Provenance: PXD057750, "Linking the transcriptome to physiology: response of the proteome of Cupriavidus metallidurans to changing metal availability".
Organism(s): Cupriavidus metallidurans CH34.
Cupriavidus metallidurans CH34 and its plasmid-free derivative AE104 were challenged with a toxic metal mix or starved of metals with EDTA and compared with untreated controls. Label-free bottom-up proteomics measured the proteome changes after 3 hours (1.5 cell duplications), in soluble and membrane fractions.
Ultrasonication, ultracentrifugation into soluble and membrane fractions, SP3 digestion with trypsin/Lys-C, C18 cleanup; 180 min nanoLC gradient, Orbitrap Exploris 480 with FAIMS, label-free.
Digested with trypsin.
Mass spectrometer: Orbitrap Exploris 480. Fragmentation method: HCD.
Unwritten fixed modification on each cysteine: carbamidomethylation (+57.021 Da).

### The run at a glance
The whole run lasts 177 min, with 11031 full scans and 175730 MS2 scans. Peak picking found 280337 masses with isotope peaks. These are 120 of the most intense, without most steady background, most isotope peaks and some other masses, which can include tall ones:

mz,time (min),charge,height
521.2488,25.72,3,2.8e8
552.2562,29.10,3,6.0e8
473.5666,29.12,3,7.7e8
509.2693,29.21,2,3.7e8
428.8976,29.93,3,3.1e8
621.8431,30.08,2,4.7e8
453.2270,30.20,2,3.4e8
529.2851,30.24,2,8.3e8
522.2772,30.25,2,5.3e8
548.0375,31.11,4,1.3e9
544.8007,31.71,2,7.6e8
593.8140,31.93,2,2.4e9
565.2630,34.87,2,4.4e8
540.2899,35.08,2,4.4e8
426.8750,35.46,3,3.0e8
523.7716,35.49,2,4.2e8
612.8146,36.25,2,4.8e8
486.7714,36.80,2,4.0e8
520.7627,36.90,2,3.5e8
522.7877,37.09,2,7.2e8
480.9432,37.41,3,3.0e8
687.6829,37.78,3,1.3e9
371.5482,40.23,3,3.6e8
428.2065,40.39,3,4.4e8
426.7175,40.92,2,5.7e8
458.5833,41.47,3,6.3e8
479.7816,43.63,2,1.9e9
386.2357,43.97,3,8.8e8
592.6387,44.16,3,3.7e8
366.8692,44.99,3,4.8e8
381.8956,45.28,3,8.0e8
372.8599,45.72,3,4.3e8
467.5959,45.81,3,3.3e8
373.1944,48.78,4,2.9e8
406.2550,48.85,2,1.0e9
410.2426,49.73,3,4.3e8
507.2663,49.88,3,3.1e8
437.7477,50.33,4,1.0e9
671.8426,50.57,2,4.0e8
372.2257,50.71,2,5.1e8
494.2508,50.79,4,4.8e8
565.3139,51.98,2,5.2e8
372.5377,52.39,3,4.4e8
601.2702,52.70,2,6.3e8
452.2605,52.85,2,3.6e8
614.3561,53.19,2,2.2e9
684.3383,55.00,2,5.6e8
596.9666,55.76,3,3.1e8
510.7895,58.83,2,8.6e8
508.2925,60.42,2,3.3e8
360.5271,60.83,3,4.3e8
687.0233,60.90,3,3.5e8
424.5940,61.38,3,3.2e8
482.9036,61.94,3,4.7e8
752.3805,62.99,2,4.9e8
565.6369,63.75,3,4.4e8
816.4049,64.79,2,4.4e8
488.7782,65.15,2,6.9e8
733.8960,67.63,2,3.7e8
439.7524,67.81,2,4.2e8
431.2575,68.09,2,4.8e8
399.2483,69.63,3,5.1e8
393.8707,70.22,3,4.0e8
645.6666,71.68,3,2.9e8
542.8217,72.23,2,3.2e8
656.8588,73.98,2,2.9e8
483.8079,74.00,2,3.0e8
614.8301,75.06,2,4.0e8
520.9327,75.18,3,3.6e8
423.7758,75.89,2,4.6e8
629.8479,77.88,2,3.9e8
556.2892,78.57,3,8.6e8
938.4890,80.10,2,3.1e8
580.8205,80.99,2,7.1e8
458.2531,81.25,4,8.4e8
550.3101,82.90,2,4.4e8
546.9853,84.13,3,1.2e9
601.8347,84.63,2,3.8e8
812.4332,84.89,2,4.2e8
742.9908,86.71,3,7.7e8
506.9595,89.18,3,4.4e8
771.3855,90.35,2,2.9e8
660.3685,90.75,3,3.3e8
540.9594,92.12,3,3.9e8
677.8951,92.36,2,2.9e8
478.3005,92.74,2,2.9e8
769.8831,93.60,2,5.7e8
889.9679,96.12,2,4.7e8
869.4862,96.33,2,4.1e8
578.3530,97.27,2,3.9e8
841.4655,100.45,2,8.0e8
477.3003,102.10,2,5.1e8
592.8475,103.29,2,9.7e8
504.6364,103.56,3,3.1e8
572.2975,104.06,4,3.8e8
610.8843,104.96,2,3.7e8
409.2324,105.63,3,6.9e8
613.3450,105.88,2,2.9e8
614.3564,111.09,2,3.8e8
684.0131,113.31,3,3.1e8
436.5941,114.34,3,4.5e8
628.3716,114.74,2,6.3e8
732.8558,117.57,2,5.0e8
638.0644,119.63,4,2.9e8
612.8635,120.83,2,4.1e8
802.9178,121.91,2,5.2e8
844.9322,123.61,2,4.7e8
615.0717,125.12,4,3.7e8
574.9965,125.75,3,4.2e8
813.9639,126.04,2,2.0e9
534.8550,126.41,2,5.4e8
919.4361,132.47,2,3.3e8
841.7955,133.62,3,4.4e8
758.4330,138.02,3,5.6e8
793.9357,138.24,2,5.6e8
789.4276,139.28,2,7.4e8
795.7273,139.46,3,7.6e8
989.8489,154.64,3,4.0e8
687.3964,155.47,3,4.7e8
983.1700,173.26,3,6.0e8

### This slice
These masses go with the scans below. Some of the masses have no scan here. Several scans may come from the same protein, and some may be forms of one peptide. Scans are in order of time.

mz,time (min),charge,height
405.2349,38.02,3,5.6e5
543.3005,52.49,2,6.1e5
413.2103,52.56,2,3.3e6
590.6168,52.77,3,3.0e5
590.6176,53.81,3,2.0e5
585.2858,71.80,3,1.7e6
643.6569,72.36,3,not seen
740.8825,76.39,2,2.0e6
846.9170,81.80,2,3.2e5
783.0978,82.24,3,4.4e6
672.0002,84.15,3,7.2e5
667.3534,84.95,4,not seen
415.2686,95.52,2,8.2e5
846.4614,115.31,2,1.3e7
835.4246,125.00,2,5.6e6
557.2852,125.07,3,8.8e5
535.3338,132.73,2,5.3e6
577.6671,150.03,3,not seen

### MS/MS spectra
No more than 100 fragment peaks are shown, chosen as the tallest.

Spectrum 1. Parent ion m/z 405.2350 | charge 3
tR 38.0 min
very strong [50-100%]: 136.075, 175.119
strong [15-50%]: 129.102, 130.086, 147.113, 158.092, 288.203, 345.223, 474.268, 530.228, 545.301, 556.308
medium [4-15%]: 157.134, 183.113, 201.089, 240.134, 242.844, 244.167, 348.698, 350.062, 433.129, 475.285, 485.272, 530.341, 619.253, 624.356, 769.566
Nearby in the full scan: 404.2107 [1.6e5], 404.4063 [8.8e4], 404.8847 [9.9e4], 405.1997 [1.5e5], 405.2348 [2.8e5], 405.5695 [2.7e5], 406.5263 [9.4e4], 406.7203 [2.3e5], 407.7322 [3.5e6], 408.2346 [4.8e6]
Candidate: KTSPAALAEVAR [very high, 99%]
Assignments: y1 (175.119), y3 (345.223), y4 (474.268), y5 (545.301), b5 (485.272), b6 (556.308), y1-NH3 (158.092), int(PAA) (240.134)

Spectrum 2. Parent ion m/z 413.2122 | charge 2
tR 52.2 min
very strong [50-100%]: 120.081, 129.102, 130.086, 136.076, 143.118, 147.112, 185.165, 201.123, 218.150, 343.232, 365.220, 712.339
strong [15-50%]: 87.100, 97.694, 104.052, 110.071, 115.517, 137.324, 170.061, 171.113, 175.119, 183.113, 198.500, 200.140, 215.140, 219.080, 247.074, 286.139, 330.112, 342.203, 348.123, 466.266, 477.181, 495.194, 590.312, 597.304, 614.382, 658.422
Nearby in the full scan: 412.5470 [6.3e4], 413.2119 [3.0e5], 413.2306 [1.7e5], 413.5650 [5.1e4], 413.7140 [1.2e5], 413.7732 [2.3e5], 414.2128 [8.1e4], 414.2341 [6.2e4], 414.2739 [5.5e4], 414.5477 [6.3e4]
Candidate: IDMTFAK [very high, 99%]
Assignments: y1 (147.112), y2 (218.150), y3 (365.220), y4 (466.266), y5 (597.304), y6 (712.339), y1-H2O (129.102), y1-NH3 (130.086), y2-H2O (200.140), a2 (201.123), int(DMT-H2O) (330.112), int(DMT) (348.123), int(DMTF) (495.194), imm(M) (104.052), imm(F) (120.081)

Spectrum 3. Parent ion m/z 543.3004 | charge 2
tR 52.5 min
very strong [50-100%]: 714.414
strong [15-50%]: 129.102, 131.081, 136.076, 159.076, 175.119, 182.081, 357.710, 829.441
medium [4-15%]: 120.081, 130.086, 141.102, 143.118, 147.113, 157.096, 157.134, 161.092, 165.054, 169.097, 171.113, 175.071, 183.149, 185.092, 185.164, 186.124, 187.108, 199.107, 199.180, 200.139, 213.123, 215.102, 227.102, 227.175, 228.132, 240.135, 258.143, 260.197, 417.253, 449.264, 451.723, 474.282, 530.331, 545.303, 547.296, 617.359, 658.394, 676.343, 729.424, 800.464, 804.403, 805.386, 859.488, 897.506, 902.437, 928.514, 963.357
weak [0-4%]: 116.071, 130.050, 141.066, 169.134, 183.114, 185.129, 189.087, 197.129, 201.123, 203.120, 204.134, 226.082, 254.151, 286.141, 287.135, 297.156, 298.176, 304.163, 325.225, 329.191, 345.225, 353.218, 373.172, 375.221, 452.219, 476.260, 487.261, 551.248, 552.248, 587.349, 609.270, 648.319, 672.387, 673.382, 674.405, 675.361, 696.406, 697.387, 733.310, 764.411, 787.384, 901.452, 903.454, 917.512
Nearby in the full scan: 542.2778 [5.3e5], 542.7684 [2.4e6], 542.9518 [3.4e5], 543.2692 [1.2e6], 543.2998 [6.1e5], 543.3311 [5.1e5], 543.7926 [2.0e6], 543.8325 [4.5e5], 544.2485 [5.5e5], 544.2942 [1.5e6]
Relative to scan 1, the neutral mass is about 128.10 Da lighter. Recurring here: scan 1's y1, y3 and y5.
Candidate: TSPAALAEVAR [high, 90%]
Assignments: y1 (175.119), y3 (345.225), y5 (545.303), y6 (658.394), y7 (729.424), y8 (800.464), y9 (897.506), y9++ (449.264), b2 (189.087), b3 (286.141), a2 (161.092), a3 (258.143)

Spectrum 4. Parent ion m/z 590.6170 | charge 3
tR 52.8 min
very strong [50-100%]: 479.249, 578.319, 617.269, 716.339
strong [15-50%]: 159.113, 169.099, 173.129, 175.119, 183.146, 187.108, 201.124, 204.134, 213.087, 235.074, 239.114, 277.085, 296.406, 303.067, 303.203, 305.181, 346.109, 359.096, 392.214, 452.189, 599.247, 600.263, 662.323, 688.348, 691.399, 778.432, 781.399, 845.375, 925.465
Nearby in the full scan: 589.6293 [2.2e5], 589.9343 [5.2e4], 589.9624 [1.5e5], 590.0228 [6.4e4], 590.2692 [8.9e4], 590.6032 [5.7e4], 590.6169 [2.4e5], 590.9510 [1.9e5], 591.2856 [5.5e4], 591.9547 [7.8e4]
Candidate: HTGSSFVEM[+15.9949]SIVSSTGK [very high, 99%]
Assignments: y2 (204.134), y3 (305.181), y4 (392.214), y5 (479.249), y6 (578.319), y7 (691.399), y8 (778.432), y9 (925.465), b2 (239.114), b6 (617.269), b7 (716.339), b8 (845.375), y2-NH3 (187.108), b5-H2O (452.189), int(SI-CO) (173.129), int(SI) (201.124), int(M[+15.9949]S) (235.074), int(EM[+15.9949]) (277.085)

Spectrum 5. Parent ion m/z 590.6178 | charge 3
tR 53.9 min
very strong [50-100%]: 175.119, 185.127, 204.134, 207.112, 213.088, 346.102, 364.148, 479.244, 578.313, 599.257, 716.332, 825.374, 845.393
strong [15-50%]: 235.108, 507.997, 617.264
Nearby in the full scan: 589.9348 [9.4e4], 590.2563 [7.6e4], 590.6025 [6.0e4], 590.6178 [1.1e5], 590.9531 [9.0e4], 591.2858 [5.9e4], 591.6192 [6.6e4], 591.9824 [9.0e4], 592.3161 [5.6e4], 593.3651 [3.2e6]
The same precursor as scan 4. The peaks in common include that scan's b6, b7, y2, y5 and y6.
Candidate: HTGSSFVEM[+15.9949]SIVSSTGK [high, 90%]
Assignments: y2 (204.134), y5 (479.244), y6 (578.313), b6 (617.264), b7 (716.332), b6-H2O (599.257), int(SF-CO) (207.112), int(SF) (235.108)

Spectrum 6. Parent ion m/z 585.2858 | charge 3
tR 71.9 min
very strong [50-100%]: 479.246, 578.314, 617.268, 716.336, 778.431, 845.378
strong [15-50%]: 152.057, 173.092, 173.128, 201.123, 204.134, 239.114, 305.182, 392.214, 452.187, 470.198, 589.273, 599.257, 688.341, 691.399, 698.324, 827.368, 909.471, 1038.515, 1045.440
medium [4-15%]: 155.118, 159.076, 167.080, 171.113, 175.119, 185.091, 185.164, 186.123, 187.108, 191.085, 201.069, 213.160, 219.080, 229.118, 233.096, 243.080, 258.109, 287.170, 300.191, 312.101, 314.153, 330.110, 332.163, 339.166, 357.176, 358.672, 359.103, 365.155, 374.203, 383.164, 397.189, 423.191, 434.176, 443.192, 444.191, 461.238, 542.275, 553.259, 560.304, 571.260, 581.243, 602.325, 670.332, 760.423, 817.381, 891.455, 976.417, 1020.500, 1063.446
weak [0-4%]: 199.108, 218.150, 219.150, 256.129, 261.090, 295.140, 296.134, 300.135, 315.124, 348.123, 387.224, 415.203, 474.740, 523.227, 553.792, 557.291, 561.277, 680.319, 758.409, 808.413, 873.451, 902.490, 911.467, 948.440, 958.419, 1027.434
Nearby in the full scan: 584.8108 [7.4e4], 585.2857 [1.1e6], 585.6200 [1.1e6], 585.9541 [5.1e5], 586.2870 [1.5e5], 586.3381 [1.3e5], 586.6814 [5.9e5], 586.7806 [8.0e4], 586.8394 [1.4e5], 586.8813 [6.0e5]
Compared with scan 4, this peptide measures about 15.99 Da lighter. Shared peaks include that scan's b8, y2, y3, y4, y5, y6, y7 and y8. Moved by the same mass: that scan's y9 to 909.471.
Candidate: HTGSSFVEMSIVSSTGK [very high, 99%]
Assignments: y2 (204.134), y3 (305.182), y4 (392.214), y5 (479.246), y6 (578.314), y7 (691.399), y8 (778.431), y9 (909.471), y10 (1038.515), b2 (239.114), b3 (296.134), b4 (383.164), b5 (470.198), b6 (617.268), b7 (716.336), b7++ (358.672), b8 (845.378), b8++ (423.191), b9 (976.417), b10 (1063.446), y2-H2O (186.123), y2-NH3 (187.108), y3-H2O (287.170), y4-H2O (374.203), y5-H2O (461.238), y6-H2O (560.304), y8-H2O (760.423), y9-H2O (891.455), y10-H2O (1020.500), b4-H2O (365.155), b5-H2O (452.187), b6-H2O (599.257), b6-H2O++ (300.135), b7-H2O (698.324), b8-H2O (827.368), b10-H2O (1045.440), b10-H2O++ (523.227), a6 (589.273), a7 (688.341), a8 (817.381), int(TG) (159.076), int(SI-CO) (173.128), int(IV-CO) (185.164), int(MS-CO) (191.085), int(MS-H2O) (201.069), int(SI) (201.123), int(IV) (213.160), int(MS) (219.080), int(VE) (229.118), int(EM-CO) (233.096), int(EM-H2O) (243.080), int(EM) (261.090), int(SIV) (300.191), int(MSI-H2O) (314.153), int(EMS-H2O) (330.110), int(MSI) (332.163), int(EMS) (348.123), int(SIVS) (387.224)

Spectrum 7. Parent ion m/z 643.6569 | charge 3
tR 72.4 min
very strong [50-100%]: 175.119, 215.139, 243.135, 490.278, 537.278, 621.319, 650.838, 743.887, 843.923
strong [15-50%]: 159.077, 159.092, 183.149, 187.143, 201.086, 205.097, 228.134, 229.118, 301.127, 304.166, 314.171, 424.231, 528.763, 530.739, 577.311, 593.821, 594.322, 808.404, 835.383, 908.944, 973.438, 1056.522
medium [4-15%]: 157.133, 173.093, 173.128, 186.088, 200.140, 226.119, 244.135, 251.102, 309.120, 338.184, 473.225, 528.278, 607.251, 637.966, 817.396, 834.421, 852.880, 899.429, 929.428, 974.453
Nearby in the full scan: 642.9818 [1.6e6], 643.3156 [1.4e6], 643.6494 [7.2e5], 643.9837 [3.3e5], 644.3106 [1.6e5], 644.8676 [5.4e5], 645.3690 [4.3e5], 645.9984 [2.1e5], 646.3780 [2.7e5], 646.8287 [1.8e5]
Candidate: LEAEWNLPENRPAAYR [very high, 99%]
Assignments: y1 (175.119), y2 (338.184), y5 (577.311), y7++ (424.231), y9++ (537.278), y10++ (593.821), y11++ (650.838), y12++ (743.887), y13++ (808.404), y14++ (843.923), b2 (243.135), b3 (314.171), y9-NH3 (1056.522), y9-H2O++ (528.278), y9-NH3++ (528.763), a2 (215.139), int(EA-CO) (173.093), int(NL-CO) (200.140), int(EA) (201.086), int(NL) (228.134), imm(W) (159.092), y10++ M+1 (594.322)

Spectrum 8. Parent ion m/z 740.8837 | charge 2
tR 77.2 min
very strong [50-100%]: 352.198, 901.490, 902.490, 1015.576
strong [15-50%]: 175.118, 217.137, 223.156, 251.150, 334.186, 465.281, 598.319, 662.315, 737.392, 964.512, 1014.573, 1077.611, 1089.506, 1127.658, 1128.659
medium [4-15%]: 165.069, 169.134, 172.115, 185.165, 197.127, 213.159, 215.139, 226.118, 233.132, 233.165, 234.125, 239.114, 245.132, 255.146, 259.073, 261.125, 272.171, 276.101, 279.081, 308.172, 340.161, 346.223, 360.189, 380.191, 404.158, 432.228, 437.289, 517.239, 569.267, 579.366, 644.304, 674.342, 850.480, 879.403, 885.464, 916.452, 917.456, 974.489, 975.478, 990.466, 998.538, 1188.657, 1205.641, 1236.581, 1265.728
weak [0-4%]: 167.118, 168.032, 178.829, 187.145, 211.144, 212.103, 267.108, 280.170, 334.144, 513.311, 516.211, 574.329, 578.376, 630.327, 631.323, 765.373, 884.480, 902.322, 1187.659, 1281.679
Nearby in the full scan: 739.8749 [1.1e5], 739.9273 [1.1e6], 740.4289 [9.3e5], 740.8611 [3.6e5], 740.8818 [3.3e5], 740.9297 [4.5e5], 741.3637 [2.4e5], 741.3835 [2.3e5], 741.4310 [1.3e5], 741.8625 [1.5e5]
Candidate: no peptide assigned

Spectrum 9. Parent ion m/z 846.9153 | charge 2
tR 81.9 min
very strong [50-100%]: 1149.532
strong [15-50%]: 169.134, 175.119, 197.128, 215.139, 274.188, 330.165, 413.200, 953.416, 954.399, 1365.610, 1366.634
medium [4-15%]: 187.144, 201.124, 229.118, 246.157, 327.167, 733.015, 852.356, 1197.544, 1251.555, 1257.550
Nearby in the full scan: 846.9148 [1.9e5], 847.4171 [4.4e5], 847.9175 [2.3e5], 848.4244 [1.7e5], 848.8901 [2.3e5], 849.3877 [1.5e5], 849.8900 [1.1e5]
Candidate: ITLDTPVTCYGPEAR [very high, 99%]
Assignments: y1 (175.119), y2 (246.157), y7 (852.356), y8 (953.416), y10 (1149.532), y12 (1365.610), b2 (215.139), b2-H2O (197.128), a2 (187.144), int(VT) (201.124), int(LD) (229.118), int(TLD) (330.165), int(DTPV) (413.200)

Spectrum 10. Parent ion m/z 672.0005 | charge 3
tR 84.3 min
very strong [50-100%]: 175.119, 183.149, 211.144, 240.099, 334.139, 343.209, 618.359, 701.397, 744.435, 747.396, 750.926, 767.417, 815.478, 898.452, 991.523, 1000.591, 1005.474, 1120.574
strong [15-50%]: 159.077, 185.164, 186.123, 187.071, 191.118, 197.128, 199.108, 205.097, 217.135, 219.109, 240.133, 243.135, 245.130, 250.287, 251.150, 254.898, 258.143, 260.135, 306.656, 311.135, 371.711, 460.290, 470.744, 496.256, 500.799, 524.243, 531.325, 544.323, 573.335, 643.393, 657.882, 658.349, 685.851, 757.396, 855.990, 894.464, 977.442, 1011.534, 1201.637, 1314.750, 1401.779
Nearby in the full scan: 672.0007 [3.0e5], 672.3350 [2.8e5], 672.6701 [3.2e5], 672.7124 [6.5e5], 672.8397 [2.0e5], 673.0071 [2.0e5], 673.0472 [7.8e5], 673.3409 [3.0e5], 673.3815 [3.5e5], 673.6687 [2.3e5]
Candidate: EQASDIHIEPFESASVVR [very high, 99%]
Assignments: y1 (175.119), y4 (460.290), y5 (531.325), y6 (618.359), y7 (747.396), y8 (894.464), y9 (991.523), y9++ (496.256), y10 (1120.574), y12++ (685.851), b2-H2O (240.099), b3-H2O (311.135), b9-H2O (1005.474), int(ASV-H2O) (240.133), int(ASV) (258.143)

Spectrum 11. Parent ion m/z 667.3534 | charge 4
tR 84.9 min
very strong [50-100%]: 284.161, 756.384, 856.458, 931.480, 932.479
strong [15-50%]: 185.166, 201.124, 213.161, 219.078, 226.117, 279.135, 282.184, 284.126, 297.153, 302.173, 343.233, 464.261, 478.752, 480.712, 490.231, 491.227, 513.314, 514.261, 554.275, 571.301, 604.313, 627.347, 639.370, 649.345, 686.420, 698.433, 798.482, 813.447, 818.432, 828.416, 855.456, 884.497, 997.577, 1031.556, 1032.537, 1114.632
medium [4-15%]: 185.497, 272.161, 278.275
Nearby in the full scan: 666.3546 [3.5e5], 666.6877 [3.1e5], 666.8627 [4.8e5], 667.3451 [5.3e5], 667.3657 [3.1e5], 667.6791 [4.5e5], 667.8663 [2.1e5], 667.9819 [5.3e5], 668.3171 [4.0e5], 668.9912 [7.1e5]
Candidate: REEVIEVTPGESETLLADGKPLQR [high, 90%]
Assignments: y4 (513.314), y6 (698.433), y7 (813.447), y8 (884.497), y9 (997.577), b4 (514.261), b5 (627.347), b6 (756.384), b7 (855.456), b8++ (478.752), int(PGE) (284.126)

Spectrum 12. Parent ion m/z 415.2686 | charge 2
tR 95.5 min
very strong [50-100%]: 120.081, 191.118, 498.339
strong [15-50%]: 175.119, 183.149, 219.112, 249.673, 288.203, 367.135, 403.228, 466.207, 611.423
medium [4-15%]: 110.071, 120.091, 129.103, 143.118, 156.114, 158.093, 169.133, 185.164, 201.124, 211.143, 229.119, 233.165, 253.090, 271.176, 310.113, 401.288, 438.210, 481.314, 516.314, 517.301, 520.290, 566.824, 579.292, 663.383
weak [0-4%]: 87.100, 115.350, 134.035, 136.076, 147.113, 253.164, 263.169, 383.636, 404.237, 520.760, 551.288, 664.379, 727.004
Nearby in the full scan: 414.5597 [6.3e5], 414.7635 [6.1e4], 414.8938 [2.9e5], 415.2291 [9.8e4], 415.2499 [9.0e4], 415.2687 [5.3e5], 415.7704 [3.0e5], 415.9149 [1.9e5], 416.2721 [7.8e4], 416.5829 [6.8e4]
Candidate: FALPLLR [high, 90%]
Assignments: y1 (175.119), y2 (288.203), y3 (401.288), y4 (498.339), y4++ (249.673), y5 (611.423), b2 (219.112), y1-NH3 (158.093), y2-NH3 (271.176), y4-NH3 (481.314), a2 (191.118), int(LP-CO) (183.149), int(LP) (211.143), imm(F) (120.081)
Probable second peptide in the scan: DHGGVIFIDLR (3+), giving b2 (253.090), b3 (310.113), b4 (367.135), y3 (403.228), b5 (466.207), y4 (516.314), y5 (663.383)

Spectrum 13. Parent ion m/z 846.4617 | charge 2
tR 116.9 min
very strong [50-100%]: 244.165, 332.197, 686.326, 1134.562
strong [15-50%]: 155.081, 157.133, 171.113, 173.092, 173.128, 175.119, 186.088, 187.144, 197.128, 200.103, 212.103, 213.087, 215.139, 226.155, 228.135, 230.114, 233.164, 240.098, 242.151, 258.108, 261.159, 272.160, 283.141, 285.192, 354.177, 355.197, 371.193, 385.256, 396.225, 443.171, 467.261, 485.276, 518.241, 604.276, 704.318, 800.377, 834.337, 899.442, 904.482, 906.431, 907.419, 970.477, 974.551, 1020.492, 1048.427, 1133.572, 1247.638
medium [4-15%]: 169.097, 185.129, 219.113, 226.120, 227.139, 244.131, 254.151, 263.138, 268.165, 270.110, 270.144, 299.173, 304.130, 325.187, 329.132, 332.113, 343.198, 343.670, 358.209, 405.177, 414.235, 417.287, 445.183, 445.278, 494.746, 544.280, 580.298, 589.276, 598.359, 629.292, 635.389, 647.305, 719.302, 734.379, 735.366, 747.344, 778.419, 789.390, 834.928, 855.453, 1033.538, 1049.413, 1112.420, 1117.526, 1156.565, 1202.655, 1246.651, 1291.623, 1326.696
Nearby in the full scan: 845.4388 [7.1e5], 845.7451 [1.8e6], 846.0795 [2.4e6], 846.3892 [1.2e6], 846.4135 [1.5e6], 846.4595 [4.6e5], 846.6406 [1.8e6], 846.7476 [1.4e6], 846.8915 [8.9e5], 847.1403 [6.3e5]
Candidate: TAVAFDLPVVVSTSASK [moderate, 80%] / LFALINLGDTQQTTR picked at isotope +1 [very low, 15%]
Assignments (first sequence): y6 (580.298), y10 (974.551), y12 (1202.655), b2 (173.092), b3 (272.160), b4 (343.198), b2-H2O (155.081), b3-H2O (254.151), b4-H2O (325.187), a3 (244.165)
Probable second peptide in the scan: AAPDGYTIGISTVSTMAVNPACNPK (3+), giving y3 (358.209), y4 (518.241), y5 (589.276), y6 (686.326), y8 (899.442), y9 (970.477)

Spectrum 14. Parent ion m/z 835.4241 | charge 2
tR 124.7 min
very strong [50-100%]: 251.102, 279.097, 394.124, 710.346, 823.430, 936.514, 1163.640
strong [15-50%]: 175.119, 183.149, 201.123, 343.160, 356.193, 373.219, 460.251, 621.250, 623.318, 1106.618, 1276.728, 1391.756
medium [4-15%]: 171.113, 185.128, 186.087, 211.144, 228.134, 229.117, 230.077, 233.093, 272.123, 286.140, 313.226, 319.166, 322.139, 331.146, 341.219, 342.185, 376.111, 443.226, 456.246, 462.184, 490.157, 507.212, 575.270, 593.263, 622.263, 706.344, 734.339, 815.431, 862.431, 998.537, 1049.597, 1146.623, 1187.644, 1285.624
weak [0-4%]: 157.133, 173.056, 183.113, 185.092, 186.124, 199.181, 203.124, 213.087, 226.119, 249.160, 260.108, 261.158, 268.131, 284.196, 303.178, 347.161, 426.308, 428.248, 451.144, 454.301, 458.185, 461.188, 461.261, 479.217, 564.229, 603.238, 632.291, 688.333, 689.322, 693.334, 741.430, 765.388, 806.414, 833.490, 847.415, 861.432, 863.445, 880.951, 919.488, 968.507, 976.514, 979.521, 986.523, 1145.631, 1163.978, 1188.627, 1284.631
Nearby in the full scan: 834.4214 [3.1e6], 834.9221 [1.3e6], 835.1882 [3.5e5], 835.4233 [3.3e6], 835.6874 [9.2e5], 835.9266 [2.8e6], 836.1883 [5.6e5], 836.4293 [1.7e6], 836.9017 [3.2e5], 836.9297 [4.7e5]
Candidate: DYDLGGILISYSPTR [very high, 99%]
Assignments: y1 (175.119), y3 (373.219), y4 (460.251), y5 (623.318), y6 (710.346), y7 (823.430), y8 (936.514), y9 (1049.597), y10 (1106.618), y11 (1163.640), y12 (1276.728), y13 (1391.756), b2 (279.097), b3 (394.124), b4 (507.212), b5 (564.229), b6 (621.250), b7 (734.339), b8 (847.415), y3-NH3 (356.193), y4-NH3 (443.226), y8-NH3 (919.488), y11-H2O (1145.631), y11-NH3 (1146.623), b3-H2O (376.111), b6-H2O (603.238), a2 (251.102), a7 (706.344), int(LG) (171.113), int(IS-H2O) (183.113), int(SP) (185.092), int(IS) (201.123), int(LGG) (228.134), int(DL) (229.117), int(GIL) (284.196), int(DLG) (286.140), int(LGGI) (341.219), int(DLGG) (343.160)

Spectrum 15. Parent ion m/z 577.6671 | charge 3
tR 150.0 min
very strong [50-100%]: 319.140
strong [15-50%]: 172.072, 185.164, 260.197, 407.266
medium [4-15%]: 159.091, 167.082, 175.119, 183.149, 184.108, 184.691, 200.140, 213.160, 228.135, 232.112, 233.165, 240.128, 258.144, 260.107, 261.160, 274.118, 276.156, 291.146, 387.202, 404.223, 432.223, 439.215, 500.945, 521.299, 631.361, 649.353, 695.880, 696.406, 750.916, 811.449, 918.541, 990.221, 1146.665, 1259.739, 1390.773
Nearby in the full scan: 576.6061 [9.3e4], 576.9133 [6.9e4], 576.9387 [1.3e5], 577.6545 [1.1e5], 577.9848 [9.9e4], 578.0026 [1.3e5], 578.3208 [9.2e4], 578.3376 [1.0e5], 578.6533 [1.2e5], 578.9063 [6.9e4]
Candidate: no confident match

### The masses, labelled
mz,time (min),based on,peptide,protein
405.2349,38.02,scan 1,KTSPAALAEVAR,gspE
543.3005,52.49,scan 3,TSPAALAEVAR,gspE
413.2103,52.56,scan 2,IDMTFAK,gspE
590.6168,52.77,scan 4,HTGSSFVEM[+15.9949]SIVSSTGK,"Branched-chain amino acid ABC transporter, periplasmic component (Q1LAU0)"
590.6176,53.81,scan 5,HTGSSFVEM[+15.9949]SIVSSTGK,"Branched-chain amino acid ABC transporter, periplasmic component (Q1LAU0)"
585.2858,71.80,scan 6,HTGSSFVEMSIVSSTGK,"Branched-chain amino acid ABC transporter, periplasmic component (Q1LAU0)"
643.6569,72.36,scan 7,LEAEWNLPENRPAAYR,dapE
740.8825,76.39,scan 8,not assigned,-
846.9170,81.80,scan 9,ITLDTPVTCYGPEAR,dapE
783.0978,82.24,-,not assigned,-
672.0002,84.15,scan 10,EQASDIHIEPFESASVVR,gspE
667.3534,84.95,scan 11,REEVIEVTPGESETLLADGKPLQR,gspE
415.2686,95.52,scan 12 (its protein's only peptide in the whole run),FALPLLR,Uncharacterized protein (Q1LC17) (rests on one peptide)
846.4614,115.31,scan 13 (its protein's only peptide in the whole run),TAVAFDLPVVVSTSASK (uncertain),"Isochorismatase hydrolase (Q1LM27), if the peptide is right (rests on one peptide)"
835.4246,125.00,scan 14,DYDLGGILISYSPTR,"Branched-chain amino acid ABC transporter, periplasmic component (Q1LAU0)"
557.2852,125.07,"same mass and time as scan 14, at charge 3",DYDLGGILISYSPTR,"Branched-chain amino acid ABC transporter, periplasmic component (Q1LAU0)"
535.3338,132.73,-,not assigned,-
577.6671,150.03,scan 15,not assigned,-

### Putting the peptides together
- Scans 1, 2, 3, 10 and 11: 5 peptides of Type II secretion system protein E (gspE, Q1LHW1). These scans cover residues 55-66, 145-162, 319-325 and 410-433 of its 513 residues.
- Scans 4, 5, 6 and 14: 2 peptides of Branched-chain amino acid ABC transporter, periplasmic component (Rmet_5877, Q1LAU0). These scans cover residues 345-376 of its 379 residues.
- Scans 7 and 9: 2 peptides of Probable succinyl-diaminopimelate desuccinylase (dapE, Q1LMY3). These scans cover residues 264-279 and 395-409 of its 447 residues.